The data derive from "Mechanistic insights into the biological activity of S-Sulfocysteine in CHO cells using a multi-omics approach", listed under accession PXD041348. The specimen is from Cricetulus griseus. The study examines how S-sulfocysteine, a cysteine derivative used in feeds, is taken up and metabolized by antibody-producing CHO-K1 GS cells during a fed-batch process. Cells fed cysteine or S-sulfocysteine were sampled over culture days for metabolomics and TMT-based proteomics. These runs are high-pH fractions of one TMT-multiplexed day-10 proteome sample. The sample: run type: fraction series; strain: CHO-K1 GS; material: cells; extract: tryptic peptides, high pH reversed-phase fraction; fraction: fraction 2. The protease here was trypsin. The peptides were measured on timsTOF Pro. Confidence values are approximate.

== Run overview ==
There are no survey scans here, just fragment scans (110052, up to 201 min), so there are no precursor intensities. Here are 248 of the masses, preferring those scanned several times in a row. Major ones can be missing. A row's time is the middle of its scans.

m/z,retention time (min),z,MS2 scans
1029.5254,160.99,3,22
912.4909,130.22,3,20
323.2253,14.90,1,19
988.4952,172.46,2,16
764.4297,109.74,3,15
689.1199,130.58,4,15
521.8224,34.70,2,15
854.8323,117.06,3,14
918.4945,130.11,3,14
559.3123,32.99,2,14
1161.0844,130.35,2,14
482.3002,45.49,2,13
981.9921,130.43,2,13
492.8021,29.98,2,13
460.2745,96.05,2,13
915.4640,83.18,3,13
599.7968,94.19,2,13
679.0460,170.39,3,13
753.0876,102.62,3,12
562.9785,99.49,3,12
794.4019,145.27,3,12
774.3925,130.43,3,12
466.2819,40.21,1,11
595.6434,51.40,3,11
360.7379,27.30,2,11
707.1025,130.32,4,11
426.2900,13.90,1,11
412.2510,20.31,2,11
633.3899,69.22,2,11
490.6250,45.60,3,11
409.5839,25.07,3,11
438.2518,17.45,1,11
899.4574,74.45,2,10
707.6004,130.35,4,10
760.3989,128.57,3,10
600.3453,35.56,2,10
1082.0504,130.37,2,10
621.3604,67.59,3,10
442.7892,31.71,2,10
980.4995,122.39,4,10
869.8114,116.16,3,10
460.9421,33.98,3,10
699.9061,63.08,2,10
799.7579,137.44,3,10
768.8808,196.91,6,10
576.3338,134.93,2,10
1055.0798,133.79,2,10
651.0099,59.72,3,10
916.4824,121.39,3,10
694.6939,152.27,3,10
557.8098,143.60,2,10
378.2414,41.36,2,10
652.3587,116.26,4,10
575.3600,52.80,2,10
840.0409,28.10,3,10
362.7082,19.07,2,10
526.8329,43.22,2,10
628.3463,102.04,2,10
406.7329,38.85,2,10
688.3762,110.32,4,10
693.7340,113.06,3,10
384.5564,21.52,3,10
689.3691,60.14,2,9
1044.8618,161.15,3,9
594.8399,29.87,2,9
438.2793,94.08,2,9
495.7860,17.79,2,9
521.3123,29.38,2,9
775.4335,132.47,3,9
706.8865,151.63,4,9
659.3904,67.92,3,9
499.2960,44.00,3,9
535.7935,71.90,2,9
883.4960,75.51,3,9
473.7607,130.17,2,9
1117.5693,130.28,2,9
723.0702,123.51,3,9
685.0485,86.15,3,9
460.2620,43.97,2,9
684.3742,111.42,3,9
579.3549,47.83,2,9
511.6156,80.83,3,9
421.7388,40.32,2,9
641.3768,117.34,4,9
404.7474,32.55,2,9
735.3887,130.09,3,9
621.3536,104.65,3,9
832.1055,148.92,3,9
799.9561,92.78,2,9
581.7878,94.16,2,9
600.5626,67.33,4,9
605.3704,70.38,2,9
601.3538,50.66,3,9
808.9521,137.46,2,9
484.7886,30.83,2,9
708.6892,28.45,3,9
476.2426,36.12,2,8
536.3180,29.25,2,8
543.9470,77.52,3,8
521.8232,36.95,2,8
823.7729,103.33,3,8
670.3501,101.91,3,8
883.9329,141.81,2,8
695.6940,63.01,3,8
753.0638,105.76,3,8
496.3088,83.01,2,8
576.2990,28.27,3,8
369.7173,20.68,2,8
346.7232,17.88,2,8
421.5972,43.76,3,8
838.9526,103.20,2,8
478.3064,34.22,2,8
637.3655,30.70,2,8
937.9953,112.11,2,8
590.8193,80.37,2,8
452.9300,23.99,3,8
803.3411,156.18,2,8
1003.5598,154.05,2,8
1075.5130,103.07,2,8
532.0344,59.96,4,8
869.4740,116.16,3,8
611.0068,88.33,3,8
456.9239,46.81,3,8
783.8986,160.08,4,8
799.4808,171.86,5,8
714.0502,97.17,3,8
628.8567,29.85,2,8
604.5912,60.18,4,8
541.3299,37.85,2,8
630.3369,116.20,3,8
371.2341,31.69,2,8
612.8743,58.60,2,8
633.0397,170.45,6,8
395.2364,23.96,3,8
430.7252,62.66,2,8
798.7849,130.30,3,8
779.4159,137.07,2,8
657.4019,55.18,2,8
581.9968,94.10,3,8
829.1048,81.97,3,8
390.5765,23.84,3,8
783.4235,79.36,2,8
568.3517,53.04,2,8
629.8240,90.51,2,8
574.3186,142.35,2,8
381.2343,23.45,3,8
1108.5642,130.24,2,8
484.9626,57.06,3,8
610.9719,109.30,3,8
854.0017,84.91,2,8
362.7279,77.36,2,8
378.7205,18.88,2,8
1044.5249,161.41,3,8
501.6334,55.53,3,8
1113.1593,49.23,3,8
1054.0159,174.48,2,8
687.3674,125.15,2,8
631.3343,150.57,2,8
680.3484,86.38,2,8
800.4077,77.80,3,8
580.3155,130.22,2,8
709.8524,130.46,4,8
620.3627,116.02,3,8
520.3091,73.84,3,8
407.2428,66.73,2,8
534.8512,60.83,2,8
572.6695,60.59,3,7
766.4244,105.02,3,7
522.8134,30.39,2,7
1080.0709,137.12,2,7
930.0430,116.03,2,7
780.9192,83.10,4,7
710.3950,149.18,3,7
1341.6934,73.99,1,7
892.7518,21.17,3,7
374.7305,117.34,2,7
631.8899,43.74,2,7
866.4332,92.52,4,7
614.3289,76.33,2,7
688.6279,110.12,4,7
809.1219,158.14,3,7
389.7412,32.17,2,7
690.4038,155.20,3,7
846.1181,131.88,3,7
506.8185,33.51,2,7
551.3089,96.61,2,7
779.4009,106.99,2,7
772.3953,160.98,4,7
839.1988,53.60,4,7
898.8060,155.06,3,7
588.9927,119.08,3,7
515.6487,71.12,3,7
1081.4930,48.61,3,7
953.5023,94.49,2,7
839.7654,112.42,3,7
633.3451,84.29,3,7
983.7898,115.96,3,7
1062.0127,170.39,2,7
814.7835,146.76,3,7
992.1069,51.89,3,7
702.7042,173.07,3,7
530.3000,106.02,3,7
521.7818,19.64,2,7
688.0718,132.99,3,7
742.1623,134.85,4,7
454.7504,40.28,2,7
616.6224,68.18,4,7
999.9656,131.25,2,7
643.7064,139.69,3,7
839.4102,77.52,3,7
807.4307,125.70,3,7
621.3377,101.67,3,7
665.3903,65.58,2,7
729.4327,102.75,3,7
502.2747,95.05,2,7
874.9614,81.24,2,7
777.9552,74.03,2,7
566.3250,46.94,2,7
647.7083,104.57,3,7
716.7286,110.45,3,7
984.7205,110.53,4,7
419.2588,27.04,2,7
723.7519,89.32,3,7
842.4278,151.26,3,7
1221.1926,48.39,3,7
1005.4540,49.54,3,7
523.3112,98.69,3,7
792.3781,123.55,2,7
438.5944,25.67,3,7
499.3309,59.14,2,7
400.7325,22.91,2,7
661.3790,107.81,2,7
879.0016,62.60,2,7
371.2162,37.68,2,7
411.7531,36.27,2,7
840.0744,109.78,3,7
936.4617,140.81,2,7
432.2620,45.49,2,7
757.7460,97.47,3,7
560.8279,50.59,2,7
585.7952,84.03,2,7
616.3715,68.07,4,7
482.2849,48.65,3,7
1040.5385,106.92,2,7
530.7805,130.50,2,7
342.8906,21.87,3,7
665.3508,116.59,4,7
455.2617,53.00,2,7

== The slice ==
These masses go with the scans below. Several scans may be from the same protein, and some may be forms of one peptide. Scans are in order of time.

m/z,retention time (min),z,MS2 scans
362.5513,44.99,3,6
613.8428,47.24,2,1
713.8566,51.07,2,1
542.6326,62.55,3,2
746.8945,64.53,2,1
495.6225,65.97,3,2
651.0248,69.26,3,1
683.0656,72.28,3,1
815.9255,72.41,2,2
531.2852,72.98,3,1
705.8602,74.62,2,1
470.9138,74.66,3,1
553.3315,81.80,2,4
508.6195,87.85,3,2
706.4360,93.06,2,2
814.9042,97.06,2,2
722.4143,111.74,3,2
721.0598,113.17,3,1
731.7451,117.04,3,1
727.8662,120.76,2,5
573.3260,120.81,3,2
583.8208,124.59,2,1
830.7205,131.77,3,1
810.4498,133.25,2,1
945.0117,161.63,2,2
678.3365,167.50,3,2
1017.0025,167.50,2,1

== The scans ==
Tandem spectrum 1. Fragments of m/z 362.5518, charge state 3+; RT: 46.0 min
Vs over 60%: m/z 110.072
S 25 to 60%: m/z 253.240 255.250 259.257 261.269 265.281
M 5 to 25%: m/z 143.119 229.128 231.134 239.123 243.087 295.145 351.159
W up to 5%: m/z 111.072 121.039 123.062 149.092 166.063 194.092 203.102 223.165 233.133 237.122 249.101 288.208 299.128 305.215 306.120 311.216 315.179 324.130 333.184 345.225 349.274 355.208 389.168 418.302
Peak identities: nothing assigned
Proposed peptides: none found

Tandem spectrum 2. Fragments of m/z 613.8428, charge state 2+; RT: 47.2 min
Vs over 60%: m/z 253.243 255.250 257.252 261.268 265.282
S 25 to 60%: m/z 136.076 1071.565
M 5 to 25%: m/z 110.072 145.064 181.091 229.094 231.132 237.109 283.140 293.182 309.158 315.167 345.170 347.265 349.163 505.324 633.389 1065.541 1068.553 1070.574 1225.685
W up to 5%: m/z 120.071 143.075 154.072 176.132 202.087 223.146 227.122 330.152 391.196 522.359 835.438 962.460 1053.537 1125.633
Peak identities: [(835.438, "y6"), (505.324, "b2"), (633.389, "b3"), (136.076, "immonium Y")]
Proposed peptides:
  [+304.2071]-SLQYQQR, probability 90%
From: Speckle targeted PIP5K1A-regulated poly(A) polymerase (Tut1, G3I070)

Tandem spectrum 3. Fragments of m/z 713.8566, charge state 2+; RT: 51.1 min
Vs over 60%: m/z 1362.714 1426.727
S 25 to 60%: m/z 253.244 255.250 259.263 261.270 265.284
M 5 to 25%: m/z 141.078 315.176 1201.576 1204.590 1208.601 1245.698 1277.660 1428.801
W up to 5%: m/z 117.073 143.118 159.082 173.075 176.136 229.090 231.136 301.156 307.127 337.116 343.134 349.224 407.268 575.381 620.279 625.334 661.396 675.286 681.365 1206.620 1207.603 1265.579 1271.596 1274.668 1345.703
Peak identities: [(620.279, "y5"), (575.381, "a3")]
Proposed peptides:
  [+304.2071]-GLQGM[+15.9949]C[+57.0215]VGER, probability 60%
From: peptidylprolyl isomerase (Fkbp10, G3HLV1), if the peptide is right

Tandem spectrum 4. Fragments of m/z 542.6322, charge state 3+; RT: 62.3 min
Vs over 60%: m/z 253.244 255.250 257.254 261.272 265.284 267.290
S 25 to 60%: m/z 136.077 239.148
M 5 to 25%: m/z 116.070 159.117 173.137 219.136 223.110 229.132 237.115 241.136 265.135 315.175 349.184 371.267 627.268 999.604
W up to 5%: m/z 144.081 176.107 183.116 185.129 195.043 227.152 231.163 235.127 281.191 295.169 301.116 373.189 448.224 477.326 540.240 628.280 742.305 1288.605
Peak identities: [(540.240, "y4"), (627.268, "y5"), (742.305, "y6"), (999.604, "b3"), (136.077, "immonium Y")]
Proposed peptides:
  [+304.2071]-K[+304.2071]FDSSYDR, probability 90%
From: peptidylprolyl isomerase (Fkbp10, G3HLV1)

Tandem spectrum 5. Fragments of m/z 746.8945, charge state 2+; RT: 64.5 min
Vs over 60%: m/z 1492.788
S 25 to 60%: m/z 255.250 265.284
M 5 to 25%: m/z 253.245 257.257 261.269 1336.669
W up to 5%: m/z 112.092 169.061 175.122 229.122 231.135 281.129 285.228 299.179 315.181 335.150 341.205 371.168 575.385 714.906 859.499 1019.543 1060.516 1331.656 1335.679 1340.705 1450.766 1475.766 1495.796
Peak identities: [(175.122, "y1"), (1060.516, "y10"), (859.499, "b6"), (1019.543, "b7"), (575.385, "a3"), (1492.788, "prec")]
Proposed peptides:
  [+304.2071]-QGLQGAC[+57.0215]IGER, probability 80%
From: peptidylprolyl isomerase (Fkbp10, G3HLV1), if the peptide is right

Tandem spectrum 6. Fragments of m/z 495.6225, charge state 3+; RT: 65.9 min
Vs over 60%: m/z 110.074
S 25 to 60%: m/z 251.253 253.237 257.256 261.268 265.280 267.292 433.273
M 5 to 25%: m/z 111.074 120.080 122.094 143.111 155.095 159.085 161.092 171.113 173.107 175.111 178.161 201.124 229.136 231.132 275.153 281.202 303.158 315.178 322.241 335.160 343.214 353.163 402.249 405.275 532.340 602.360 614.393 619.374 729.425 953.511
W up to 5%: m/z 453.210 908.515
Peak identities: [(402.249, "y4"), (614.393, "y6"), (729.425, "y7"), (953.511, "y9"), (433.273, "b1"), (532.340, "b2"), (619.374, "b3"), (405.275, "a1"), (453.210, "internal SHDL"), (110.074, "immonium H")]
Proposed peptides:
  [+304.2071]-QVSHDLVAVGR, probability 99%
From: SH3 domain-containing kinase-binding protein 1 (H671_xg20512, A0A061HZT7)

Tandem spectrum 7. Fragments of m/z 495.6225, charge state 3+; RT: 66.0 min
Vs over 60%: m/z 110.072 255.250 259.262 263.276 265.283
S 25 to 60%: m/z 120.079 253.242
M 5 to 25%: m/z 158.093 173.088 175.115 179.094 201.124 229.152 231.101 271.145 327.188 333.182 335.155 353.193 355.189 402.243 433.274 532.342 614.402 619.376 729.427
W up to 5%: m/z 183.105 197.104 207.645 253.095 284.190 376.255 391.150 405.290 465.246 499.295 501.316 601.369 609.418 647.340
Same precursor as scan 6 and at about the same time. Recurring here: scan 6's b1, b2, b3, y4, y6 and y7.
Peak identities: [(402.243, "y4"), (501.316, "y5"), (614.402, "y6"), (729.427, "y7"), (433.274, "b1"), (532.342, "b2"), (619.376, "b3"), (158.093, "y1-NH3"), (601.369, "b3-H2O"), (465.246, "internal HDLV"), (110.072, "immonium H")]
Proposed peptides:
  [+304.2071]-QVSHDLVAVGR, probability 99%
From: SH3 domain-containing kinase-binding protein 1 (H671_xg20512, A0A061HZT7)

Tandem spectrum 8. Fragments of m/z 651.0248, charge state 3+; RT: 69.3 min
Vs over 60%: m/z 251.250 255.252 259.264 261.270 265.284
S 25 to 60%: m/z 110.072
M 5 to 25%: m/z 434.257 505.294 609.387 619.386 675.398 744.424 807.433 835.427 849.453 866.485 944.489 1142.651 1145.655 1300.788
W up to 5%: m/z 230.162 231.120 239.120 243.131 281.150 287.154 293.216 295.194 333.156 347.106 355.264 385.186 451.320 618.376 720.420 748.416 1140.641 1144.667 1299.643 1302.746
Peak identities: [(451.320, "y1"), (609.387, "y3"), (866.485, "y5"), (434.257, "b1"), (505.294, "b2"), (618.376, "b3"), (675.398, "b4"), (835.427, "b5"), (720.420, "y4-NH3"), (849.453, "y5-NH3"), (807.433, "a5"), (110.072, "immonium H")]
Proposed peptides:
  [+304.2071]-EALGC[+57.0215]HIEQGTK[+304.2071], probability 99%
From: Speckle targeted PIP5K1A-regulated poly(A) polymerase (Tut1, G3I070)

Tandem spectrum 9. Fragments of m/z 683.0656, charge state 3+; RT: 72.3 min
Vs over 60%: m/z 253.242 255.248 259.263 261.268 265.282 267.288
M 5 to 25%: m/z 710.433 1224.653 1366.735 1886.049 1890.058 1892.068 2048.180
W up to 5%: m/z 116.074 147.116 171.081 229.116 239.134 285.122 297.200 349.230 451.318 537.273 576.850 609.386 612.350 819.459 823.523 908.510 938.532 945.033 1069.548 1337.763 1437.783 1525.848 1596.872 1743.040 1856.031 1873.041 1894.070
Peak identities: [(451.318, "y1"), (609.386, "y3"), (710.433, "y4"), (823.523, "y5"), (938.532, "y6"), (1224.653, "b5"), (1337.763, "b6"), (1525.848, "b8"), (1596.872, "b9")]
Proposed peptides:
  [+304.2071]-NK[+304.2071]EEDLTSAK[+304.2071], probability 90%
From: Endoplasmic reticulum lectin (H671_1g3626, A0A061IMZ2)

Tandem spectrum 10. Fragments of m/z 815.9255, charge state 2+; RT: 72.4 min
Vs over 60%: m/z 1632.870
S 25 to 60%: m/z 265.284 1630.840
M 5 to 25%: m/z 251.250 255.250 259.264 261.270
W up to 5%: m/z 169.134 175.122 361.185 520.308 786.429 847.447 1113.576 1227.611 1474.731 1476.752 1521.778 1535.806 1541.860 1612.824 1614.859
Peak identities: [(1630.840, "prec")]
Proposed peptides:
  [+304.2071]-C[+57.0215]C[+57.0215]PEESLK[+304.2071], probability 60%
From: Proteasome activator complex subunit 4 (Psme4, A0A9J7F085), if the peptide is right

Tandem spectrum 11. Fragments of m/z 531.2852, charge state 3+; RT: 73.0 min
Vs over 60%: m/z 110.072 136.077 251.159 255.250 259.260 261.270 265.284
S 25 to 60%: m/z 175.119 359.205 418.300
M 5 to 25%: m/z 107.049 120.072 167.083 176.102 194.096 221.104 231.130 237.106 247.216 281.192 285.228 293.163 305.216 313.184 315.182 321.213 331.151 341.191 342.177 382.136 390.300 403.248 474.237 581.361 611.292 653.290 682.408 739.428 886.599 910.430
Peak identities: [(175.119, "y1"), (359.205, "y3"), (474.237, "y4"), (611.292, "y5"), (910.430, "y8"), (418.300, "b1"), (581.361, "b2"), (682.408, "b3"), (739.428, "b4"), (341.191, "y3-H2O"), (342.177, "y3-NH3"), (390.300, "a1"), (382.136, "internal EHD"), (110.072, "immonium H"), (136.077, "immonium Y"), (305.216, "tag ion")]
Proposed peptides:
  [+304.2071]-LYTGLEHDPSR, probability 99%
From: Proteasome activator complex subunit 4 (Psme4, A0A9J7F085)

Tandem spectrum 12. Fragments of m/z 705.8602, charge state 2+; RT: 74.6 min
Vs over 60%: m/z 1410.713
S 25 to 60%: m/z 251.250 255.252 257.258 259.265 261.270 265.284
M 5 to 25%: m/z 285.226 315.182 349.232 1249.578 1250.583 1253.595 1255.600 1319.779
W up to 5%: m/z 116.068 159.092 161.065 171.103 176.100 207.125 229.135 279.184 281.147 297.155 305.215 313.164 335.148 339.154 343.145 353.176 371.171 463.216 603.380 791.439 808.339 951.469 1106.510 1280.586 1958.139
Peak identities: [(808.339, "y7"), (603.380, "b3"), (791.439, "b5"), (951.469, "b6"), (1410.713, "prec"), (305.215, "tag ion")]
Proposed peptides:
  [+304.2071]-GLQGMC[+57.0215]VGER, probability 90%
From: peptidylprolyl isomerase (Fkbp10, G3HLV1)

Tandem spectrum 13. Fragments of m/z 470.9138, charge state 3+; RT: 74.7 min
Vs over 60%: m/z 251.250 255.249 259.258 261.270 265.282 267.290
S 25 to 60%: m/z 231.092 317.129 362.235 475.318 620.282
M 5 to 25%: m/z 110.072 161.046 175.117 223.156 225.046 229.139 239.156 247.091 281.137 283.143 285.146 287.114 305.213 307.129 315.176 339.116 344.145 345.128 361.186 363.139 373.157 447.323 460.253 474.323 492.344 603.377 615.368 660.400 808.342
Peak identities: [(175.117, "y1"), (361.186, "y3"), (460.253, "y4"), (620.282, "y5"), (808.342, "y7"), (362.235, "b1"), (475.318, "b2"), (603.377, "b3"), (660.400, "b4"), (447.323, "a2"), (317.129, "internal QGM"), (305.213, "tag ion")]
Proposed peptides:
  [+304.2071]-GLQGMC[+57.0215]VGER, probability 90%
From: peptidylprolyl isomerase (Fkbp10, G3HLV1)

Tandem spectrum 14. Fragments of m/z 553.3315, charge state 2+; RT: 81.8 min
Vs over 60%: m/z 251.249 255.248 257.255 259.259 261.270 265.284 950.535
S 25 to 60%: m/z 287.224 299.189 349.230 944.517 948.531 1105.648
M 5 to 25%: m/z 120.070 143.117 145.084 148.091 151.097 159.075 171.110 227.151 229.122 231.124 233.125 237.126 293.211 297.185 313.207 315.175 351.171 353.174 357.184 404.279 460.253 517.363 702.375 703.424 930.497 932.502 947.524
Peak identities: [(460.253, "y4"), (702.375, "y6"), (404.279, "b1"), (517.363, "b2"), (703.424, "b4"), (1105.648, "prec")]
Proposed peptides:
  [+304.2071]-VIEGLDR, probability 90%
From: peptidylprolyl isomerase (Fkbp10, G3HLV1)

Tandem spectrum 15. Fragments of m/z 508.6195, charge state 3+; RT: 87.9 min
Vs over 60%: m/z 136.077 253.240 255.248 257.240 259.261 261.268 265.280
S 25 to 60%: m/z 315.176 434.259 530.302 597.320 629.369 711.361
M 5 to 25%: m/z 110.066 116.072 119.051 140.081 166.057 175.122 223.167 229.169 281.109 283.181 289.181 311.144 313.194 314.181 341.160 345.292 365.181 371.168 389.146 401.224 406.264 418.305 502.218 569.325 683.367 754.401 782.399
Peak identities: [(175.122, "y1"), (530.302, "y5"), (629.369, "y6"), (434.259, "b1"), (597.320, "b2"), (711.361, "b3"), (782.399, "b4"), (314.181, "y3-NH3"), (406.264, "a1"), (569.325, "a2"), (683.367, "a3"), (754.401, "a4"), (136.077, "immonium Y")]
Proposed peptides:
  [+304.2071]-EYNALVAQGVR, probability 99%
From: Mth938 domain-containing protein (Aamdc, A0A8C2QJ37)

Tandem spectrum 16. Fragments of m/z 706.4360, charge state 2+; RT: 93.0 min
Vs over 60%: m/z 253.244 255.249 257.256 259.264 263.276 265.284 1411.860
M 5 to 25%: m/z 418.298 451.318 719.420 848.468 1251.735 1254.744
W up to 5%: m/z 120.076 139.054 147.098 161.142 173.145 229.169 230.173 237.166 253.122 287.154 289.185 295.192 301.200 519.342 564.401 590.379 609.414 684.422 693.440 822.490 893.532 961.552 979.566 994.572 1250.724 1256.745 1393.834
Peak identities: [(451.318, "y1"), (564.401, "y2"), (693.440, "y3"), (822.490, "y4"), (893.532, "y5"), (994.572, "y6"), (418.298, "b1"), (519.342, "b2"), (590.379, "b3"), (719.420, "b4"), (848.468, "b5"), (961.552, "b6"), (1411.860, "prec")]
Proposed peptides:
  [+304.2071]-ITAEELK[+304.2071], probability 65%
  [+304.2071]-ITAEEIK[+304.2071], probability 25%
Mass alone cannot separate the I and L versions.
From: peptidylprolyl isomerase (Fkbp10, G3HLV1)

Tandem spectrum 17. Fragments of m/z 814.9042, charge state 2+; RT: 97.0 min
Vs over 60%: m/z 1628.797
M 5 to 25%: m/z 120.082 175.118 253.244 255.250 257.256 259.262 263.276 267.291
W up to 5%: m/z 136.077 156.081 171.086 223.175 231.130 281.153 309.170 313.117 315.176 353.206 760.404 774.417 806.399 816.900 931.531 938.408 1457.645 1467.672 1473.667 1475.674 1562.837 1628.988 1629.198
Peak identities: [(175.118, "y1"), (938.408, "y7"), (806.399, "prec-NH3²⁺"), (1628.797, "prec"), (120.082, "immonium F")]
Proposed peptides:
  [+304.2071]-TIGDMFQNQDR, probability 60%
From: peptidylprolyl isomerase (Fkbp10, G3HLV1), if the peptide is right

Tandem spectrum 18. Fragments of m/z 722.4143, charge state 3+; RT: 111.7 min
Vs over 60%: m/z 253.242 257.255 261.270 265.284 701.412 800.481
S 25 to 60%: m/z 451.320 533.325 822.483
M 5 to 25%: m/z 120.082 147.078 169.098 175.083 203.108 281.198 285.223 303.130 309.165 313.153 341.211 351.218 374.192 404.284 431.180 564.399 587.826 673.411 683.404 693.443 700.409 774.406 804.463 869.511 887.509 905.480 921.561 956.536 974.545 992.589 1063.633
Peak identities: [(451.320, "y1"), (564.399, "y2"), (693.443, "y3"), (822.483, "y4"), (921.561, "y5"), (992.589, "y6"), (1063.633, "y7"), (404.284, "b1"), (533.325, "b2"), (701.412, "b4"), (800.481, "b5"), (887.509, "b6"), (974.545, "b7"), (804.463, "y4-H2O"), (587.826, "y8-NH3²⁺"), (683.404, "b4-H2O"), (869.511, "b6-H2O"), (956.536, "b7-H2O"), (169.098, "internal PA"), (303.130, "internal SSQ")]
Proposed peptides:
  [+304.2071]-VEPAVSSQAAVEELK[+304.2071], probability 99%
From: SH3 domain-containing kinase-binding protein 1 (H671_xg20512, A0A061HZT7)

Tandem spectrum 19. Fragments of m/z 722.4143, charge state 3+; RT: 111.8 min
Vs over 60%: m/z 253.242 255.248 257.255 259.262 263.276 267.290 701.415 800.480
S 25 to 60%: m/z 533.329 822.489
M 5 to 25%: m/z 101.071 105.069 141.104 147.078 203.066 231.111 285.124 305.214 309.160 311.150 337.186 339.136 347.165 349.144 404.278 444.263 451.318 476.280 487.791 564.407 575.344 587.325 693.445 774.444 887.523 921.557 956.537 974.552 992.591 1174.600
The same precursor as scan 18 and at about the same time. Shared peaks include that scan's b6, b7, y1, y2, y3, y4, y5 and y6.
Peak identities: [(451.318, "y1"), (564.407, "y2"), (693.445, "y3"), (822.489, "y4"), (921.557, "y5"), (992.591, "y6"), (404.278, "b1"), (533.329, "b2"), (701.415, "b4"), (800.480, "b5"), (887.523, "b6"), (974.552, "b7"), (487.791, "y6-H2O²⁺"), (956.537, "b7-H2O"), (101.071, "immonium Q"), (305.214, "tag ion")]
Proposed peptides:
  [+304.2071]-VEPAVSSQAAVEELK[+304.2071], probability 99%
From: SH3 domain-containing kinase-binding protein 1 (H671_xg20512, A0A061HZT7)

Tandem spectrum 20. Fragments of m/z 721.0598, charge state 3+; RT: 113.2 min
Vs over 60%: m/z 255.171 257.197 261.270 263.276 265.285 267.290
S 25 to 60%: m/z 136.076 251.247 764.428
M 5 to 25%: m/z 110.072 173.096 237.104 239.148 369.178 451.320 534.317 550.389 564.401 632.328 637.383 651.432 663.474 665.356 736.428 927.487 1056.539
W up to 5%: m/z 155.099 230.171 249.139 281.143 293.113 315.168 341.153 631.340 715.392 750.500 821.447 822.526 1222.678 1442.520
Peak identities: [(451.320, "y1"), (550.389, "y2"), (663.474, "y3"), (534.317, "b2"), (665.356, "b3"), (764.428, "b4"), (927.487, "b5"), (1056.539, "b6"), (715.392, "prec-NH3³⁺"), (136.076, "immonium Y")]
Proposed peptides:
  [+304.2071]-QTMVYEPDETLVK[+304.2071], probability 99%
From: SH3 domain-containing kinase-binding protein 1 (H671_xg20512, A0A061HZT7)

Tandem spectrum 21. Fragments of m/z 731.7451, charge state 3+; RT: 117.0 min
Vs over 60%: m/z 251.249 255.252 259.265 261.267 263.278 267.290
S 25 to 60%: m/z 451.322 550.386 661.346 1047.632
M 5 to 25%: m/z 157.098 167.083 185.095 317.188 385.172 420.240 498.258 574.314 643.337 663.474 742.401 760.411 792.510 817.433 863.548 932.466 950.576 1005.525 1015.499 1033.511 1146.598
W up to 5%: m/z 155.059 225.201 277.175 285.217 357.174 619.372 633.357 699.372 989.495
Peak identities: [(451.322, "y1"), (550.386, "y2"), (663.474, "y3"), (792.510, "y4"), (863.548, "y5"), (950.576, "y6"), (1047.632, "y7"), (420.240, "b1"), (574.314, "b3"), (661.346, "b4"), (760.411, "b5"), (817.433, "b6"), (932.466, "b7"), (1033.511, "b8"), (1146.598, "b9"), (643.337, "b4-H2O"), (742.401, "b5-H2O"), (1015.499, "b8-H2O"), (385.172, "internal PSAE"), (498.258, "internal PSAEL")]
Proposed peptides:
  [+304.2071]-DPGSVGDTIPSAELVK[+304.2071], probability 99%
From: Proteasome activator complex subunit 4 (Psme4, A0A9J7F085)

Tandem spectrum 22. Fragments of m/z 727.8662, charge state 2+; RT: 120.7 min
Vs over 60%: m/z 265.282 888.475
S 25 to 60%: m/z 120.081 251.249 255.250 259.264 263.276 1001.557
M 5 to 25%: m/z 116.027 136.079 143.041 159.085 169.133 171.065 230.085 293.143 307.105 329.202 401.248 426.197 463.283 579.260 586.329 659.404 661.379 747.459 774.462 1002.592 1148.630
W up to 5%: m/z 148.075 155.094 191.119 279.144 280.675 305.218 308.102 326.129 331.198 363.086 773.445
Peak identities: [(307.105, "y2"), (463.283, "b2"), (659.404, "b4"), (773.445, "b5"), (888.475, "b6"), (1001.557, "b7"), (1148.630, "b8"), (426.197, "internal PVND"), (120.081, "immonium F")]
Proposed peptides:
  [+304.2071]-ASPVNDIFC[+57.0215]Q, probability 99%
From: Endoplasmic reticulum lectin (H671_1g3626, A0A061IMZ2)

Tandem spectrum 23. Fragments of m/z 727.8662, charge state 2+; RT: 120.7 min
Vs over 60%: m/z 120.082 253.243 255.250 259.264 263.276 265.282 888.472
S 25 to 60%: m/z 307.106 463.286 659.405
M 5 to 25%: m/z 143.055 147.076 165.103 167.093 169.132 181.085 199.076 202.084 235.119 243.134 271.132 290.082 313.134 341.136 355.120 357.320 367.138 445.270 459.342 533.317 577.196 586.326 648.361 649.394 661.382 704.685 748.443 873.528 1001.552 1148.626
Same precursor as scan 22 and at about the same time. Shared peaks include scan 22's b2, b4, b6, b7, b8 and y2.
Peak identities: [(147.076, "y1"), (307.106, "y2"), (463.286, "b2"), (659.405, "b4"), (888.472, "b6"), (1001.552, "b7"), (1148.626, "b8"), (290.082, "y2-NH3"), (445.270, "b2-H2O"), (120.082, "immonium F")]
Proposed peptides:
  [+304.2071]-ASPVNDIFC[+57.0215]Q, probability 99%
From: Endoplasmic reticulum lectin (H671_1g3626, A0A061IMZ2)

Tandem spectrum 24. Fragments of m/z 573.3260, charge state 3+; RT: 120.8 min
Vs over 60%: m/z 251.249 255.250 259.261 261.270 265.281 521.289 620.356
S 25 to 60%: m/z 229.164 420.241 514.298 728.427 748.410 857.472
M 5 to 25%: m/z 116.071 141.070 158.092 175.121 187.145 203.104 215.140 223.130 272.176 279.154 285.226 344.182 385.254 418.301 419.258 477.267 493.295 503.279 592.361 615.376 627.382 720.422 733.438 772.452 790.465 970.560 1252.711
Peak identities: [(175.121, "y1"), (272.176, "y2"), (385.254, "y3"), (514.298, "y4"), (627.382, "y5"), (728.427, "y6"), (857.472, "y7"), (970.560, "y8"), (420.241, "b1"), (521.289, "b2"), (620.356, "b3"), (748.410, "b4"), (158.092, "y1-NH3"), (477.267, "y8-NH3²⁺"), (503.279, "b2-H2O"), (493.295, "a2"), (592.361, "a3"), (720.422, "a4"), (187.145, "internal TL-CO"), (215.140, "internal TL"), (344.182, "internal LET")]
Proposed peptides:
  [+304.2071]-DTVQLETLELPR, probability 99%
From: peptidylprolyl isomerase (Fkbp10, G3HLV1)

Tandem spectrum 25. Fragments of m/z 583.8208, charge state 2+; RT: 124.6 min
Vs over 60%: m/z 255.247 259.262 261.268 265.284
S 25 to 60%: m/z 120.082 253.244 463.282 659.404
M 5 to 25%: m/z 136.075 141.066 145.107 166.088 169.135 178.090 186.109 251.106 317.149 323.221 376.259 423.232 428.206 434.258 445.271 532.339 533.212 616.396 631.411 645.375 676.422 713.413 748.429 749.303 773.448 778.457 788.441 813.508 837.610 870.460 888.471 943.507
Against scan 22, the neutral mass is about 288.09 Da lighter. Shared peaks include scan 22's b2, b4, b5 and b6.
Peak identities: [(166.088, "y1"), (376.259, "b1"), (463.282, "b2"), (659.404, "b4"), (773.448, "b5"), (888.471, "b6"), (445.271, "b2-H2O"), (870.460, "b6-H2O"), (532.339, "a3"), (631.411, "a4"), (120.082, "immonium F")]
Proposed peptides:
  [+304.2071]-ASPVNDIF, probability 99%
From: Endoplasmic reticulum lectin (H671_1g3626, A0A061IMZ2)

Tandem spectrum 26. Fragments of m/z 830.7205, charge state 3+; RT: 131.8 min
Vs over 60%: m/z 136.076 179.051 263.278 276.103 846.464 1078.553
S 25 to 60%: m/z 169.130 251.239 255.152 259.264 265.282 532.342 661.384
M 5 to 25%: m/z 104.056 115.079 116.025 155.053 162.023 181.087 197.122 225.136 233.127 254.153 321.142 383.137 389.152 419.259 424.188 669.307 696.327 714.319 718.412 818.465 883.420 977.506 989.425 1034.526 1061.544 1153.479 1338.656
Peak identities: [(179.051, "y1"), (276.103, "y2"), (989.425, "y10"), (419.259, "b1"), (532.342, "b2"), (661.384, "b3"), (718.412, "b4"), (846.464, "b5"), (977.506, "b6"), (1078.553, "b7"), (1338.656, "b9"), (1061.544, "b7-NH3"), (818.465, "a5"), (424.188, "internal PYY"), (136.076, "immonium Y")]
Proposed peptides:
  [+304.2071]-NIEGQMTPYYPVGMGNGTPC[+57.0215], probability 99%
From: Endoplasmic reticulum lectin (H671_1g3626, A0A061IMZ2)

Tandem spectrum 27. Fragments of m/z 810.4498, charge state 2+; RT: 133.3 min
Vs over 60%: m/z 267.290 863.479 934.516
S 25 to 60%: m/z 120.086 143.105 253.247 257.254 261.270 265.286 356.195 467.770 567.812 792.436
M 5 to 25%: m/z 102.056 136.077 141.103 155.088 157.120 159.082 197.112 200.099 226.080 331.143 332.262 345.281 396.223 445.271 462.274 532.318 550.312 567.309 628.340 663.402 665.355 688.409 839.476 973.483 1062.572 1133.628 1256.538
Peak identities: [(550.312, "b3"), (663.402, "b4"), (792.436, "b5"), (863.479, "b6"), (934.516, "b7"), (1062.572, "b8"), (1133.628, "b9"), (356.195, "y3-H2O"), (445.271, "b2-H2O"), (102.056, "immonium E")]
Proposed peptides:
  [+304.2071]-TGSLEAAQALQNL, probability 99%
From: Proteasome activator complex subunit 4 (Psme4, A0A9J7F085)

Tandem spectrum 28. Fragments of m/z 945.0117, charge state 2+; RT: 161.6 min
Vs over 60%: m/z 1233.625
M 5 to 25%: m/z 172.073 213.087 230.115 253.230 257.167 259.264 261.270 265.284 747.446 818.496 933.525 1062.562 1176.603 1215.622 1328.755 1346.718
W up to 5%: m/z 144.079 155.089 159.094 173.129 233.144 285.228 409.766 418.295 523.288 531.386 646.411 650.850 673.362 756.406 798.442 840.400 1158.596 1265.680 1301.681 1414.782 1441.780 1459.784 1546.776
Peak identities: [(230.115, "y2"), (418.295, "b1"), (531.386, "b2"), (646.411, "b3"), (747.446, "b4"), (818.496, "b5"), (933.525, "b6"), (1062.562, "b7"), (1176.603, "b8"), (1233.625, "b9"), (1346.718, "b10"), (1459.784, "b11"), (213.087, "y2-NH3"), (1158.596, "b8-H2O"), (1215.622, "b9-H2O"), (1441.780, "b11-H2O"), (172.073, "internal NG")]
Proposed peptides:
  [+304.2071]-ILDTADENGLLSLPN, probability 99%
From: Endoplasmic reticulum lectin (H671_1g3626, A0A061IMZ2)

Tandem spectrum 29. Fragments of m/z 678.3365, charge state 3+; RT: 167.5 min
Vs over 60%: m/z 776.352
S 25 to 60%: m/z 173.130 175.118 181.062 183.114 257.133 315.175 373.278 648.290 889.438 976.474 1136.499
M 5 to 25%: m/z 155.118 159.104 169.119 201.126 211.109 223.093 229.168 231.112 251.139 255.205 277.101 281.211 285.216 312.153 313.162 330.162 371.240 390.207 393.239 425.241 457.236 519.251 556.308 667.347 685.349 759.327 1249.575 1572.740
Peak identities: [(175.118, "y1"), (390.207, "y3"), (519.251, "y4"), (648.290, "y5"), (776.352, "y6"), (889.438, "y7"), (976.474, "y8"), (1136.499, "y9"), (1249.575, "y10"), (330.162, "b3"), (685.349, "b6"), (759.327, "y6-NH3"), (1572.740, "y13-H2O"), (211.109, "b2-H2O"), (312.153, "b3-H2O"), (425.241, "b4-H2O"), (667.347, "b6-H2O"), (201.126, "a2"), (457.236, "internal TLQN")]
Proposed peptides:
  [+42.0106]-SVTLQNVLC[+57.0215]SLQEEQSR, probability 99%
From: a variant or close relative of Putative interferon-induced protein like protein (H671_7g18688, A0A061I0D8)

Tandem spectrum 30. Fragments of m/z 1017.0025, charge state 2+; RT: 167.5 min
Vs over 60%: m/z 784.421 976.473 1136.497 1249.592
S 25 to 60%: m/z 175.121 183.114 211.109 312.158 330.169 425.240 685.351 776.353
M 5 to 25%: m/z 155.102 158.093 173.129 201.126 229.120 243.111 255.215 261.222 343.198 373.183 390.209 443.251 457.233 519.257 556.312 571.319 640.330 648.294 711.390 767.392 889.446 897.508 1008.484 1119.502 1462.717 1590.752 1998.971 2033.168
The same neutral mass as scan 29, at another charge and at about the same time. The peaks in common include that scan's y3, y4, y5, y6, y7, y8, y9 and y10.
Peak identities: [(175.121, "y1"), (390.209, "y3"), (519.257, "y4"), (648.294, "y5"), (776.353, "y6"), (889.446, "y7"), (976.473, "y8"), (1136.497, "y9"), (1249.592, "y10"), (1462.717, "y12"), (1590.752, "y13"), (229.120, "b2"), (330.169, "b3"), (443.251, "b4"), (571.319, "b5"), (685.351, "b6"), (784.421, "b7"), (897.508, "b8"), (158.093, "y1-NH3"), (373.183, "y3-NH3"), (211.109, "b2-H2O"), (312.158, "b3-H2O"), (425.240, "b4-H2O"), (767.392, "b7-NH3"), (201.126, "a2"), (1008.484, "prec-NH3²⁺"), (243.111, "internal QN"), (343.198, "internal TLQ")]
Proposed peptides:
  [+42.0106]-SVTLQNVLC[+57.0215]SLQEEQSR, probability 99%
From: a variant or close relative of Putative interferon-induced protein like protein (H671_7g18688, A0A061I0D8)

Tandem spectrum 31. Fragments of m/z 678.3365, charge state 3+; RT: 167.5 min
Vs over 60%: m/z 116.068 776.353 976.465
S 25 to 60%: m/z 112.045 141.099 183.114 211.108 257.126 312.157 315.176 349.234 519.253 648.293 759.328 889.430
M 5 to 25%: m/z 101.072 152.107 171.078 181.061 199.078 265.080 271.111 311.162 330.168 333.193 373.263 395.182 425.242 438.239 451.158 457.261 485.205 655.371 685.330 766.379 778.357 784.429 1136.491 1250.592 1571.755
Same precursor as scan 29 and at about the same time. The peaks in common include scan 29's b3, y4, y5, y6, y7, y8 and y9.
Peak identities: [(519.253, "y4"), (648.293, "y5"), (776.353, "y6"), (889.430, "y7"), (976.465, "y8"), (1136.491, "y9"), (330.168, "b3"), (784.429, "b7"), (759.328, "y6-NH3"), (211.108, "b2-H2O"), (312.157, "b3-H2O"), (425.242, "b4-H2O"), (101.072, "immonium Q")]
Proposed peptides:
  [+42.0106]-SVTLQNVLC[+57.0215]SLQEEQSR, probability 99%
From: a variant or close relative of Putative interferon-induced protein like protein (H671_7g18688, A0A061I0D8)

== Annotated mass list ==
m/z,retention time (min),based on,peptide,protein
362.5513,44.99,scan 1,unassigned,-
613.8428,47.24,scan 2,[+304.2071]-SLQYQQR,Tut1
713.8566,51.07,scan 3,[+304.2071]-GLQGM[+15.9949]C[+57.0215]VGER (uncertain),"Fkbp10, if the peptide is right"
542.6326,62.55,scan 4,[+304.2071]-K[+304.2071]FDSSYDR,Fkbp10
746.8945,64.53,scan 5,[+304.2071]-QGLQGAC[+57.0215]IGER (uncertain),"Fkbp10, if the peptide is right"
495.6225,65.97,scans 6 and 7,[+304.2071]-QVSHDLVAVGR,SH3 domain-containing kinase-binding protein 1 (A0A061HZT7)
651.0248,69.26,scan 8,[+304.2071]-EALGC[+57.0215]HIEQGTK[+304.2071],Tut1
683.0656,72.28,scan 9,[+304.2071]-NK[+304.2071]EEDLTSAK[+304.2071],Endoplasmic reticulum lectin (A0A061IMZ2)
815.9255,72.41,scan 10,[+304.2071]-C[+57.0215]C[+57.0215]PEESLK[+304.2071] (uncertain),"Psme4, if the peptide is right"
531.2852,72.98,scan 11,[+304.2071]-LYTGLEHDPSR,Psme4
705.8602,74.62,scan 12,[+304.2071]-GLQGMC[+57.0215]VGER,Fkbp10
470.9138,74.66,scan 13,[+304.2071]-GLQGMC[+57.0215]VGER,Fkbp10
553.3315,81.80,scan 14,[+304.2071]-VIEGLDR,Fkbp10
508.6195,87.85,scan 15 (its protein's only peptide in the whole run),[+304.2071]-EYNALVAQGVR,Aamdc (rests on one peptide)
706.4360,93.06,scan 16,[+304.2071]-ITAEELK[+304.2071] (I or L uncertain),Fkbp10
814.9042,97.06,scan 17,[+304.2071]-TIGDMFQNQDR (uncertain),"Fkbp10, if the peptide is right"
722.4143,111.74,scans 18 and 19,[+304.2071]-VEPAVSSQAAVEELK[+304.2071],SH3 domain-containing kinase-binding protein 1 (A0A061HZT7)
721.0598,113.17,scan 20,[+304.2071]-QTMVYEPDETLVK[+304.2071],SH3 domain-containing kinase-binding protein 1 (A0A061HZT7)
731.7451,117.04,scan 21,[+304.2071]-DPGSVGDTIPSAELVK[+304.2071],Psme4
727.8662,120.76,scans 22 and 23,[+304.2071]-ASPVNDIFC[+57.0215]Q,Endoplasmic reticulum lectin (A0A061IMZ2)
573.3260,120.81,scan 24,[+304.2071]-DTVQLETLELPR,Fkbp10
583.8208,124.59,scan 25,[+304.2071]-ASPVNDIF,Endoplasmic reticulum lectin (A0A061IMZ2)
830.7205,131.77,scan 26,[+304.2071]-NIEGQMTPYYPVGMGNGTPC[+57.0215],Endoplasmic reticulum lectin (A0A061IMZ2)
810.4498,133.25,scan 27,[+304.2071]-TGSLEAAQALQNL,Psme4
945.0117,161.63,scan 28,[+304.2071]-ILDTADENGLLSLPN,Endoplasmic reticulum lectin (A0A061IMZ2)
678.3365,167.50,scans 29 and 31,[+42.0106]-SVTLQNVLC[+57.0215]SLQEEQSR,a variant or close relative of Putative interferon-induced protein like protein (A0A061I0D8)
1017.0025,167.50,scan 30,[+42.0106]-SVTLQNVLC[+57.0215]SLQEEQSR,a variant or close relative of Putative interferon-induced protein like protein (A0A061I0D8)

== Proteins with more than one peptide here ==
- Scans 2 and 8: 2 peptides of Speckle targeted PIP5K1A-regulated poly(A) polymerase (Tut1, G3I070). These scans cover residues 572-578 and 625-636 of its 861 residues.
- Scans 4, 12, 13, 14, 16 and 24: 5 peptides of peptidylprolyl isomerase (Fkbp10, G3HLV1). These scans cover residues 77-84, 265-276, 434-450 and 561-567 of its 581 residues. Scans 3, 5 and 17 may belong here too.
- Scans 6, 7, 18, 19 and 20: 3 peptides of SH3 domain-containing kinase-binding protein 1 (H671_xg20512, A0A061HZT7). These scans cover residues 430-440, 529-541 and 1419-1433 of its 1485 residues.
- Scans 9, 22, 23, 25, 26 and 28: 5 peptides of Endoplasmic reticulum lectin (H671_1g3626, A0A061IMZ2). These scans cover residues 191-210, 264-273, 302-311 and 480-494 of its 494 residues.
- Scans 11, 21 and 27: 3 peptides of Proteasome activator complex subunit 4 (Psme4, A0A9J7F085). These scans cover residues 434-446, 873-883 and 1765-1780 of its 1865 residues. Scan 10 may belong here too.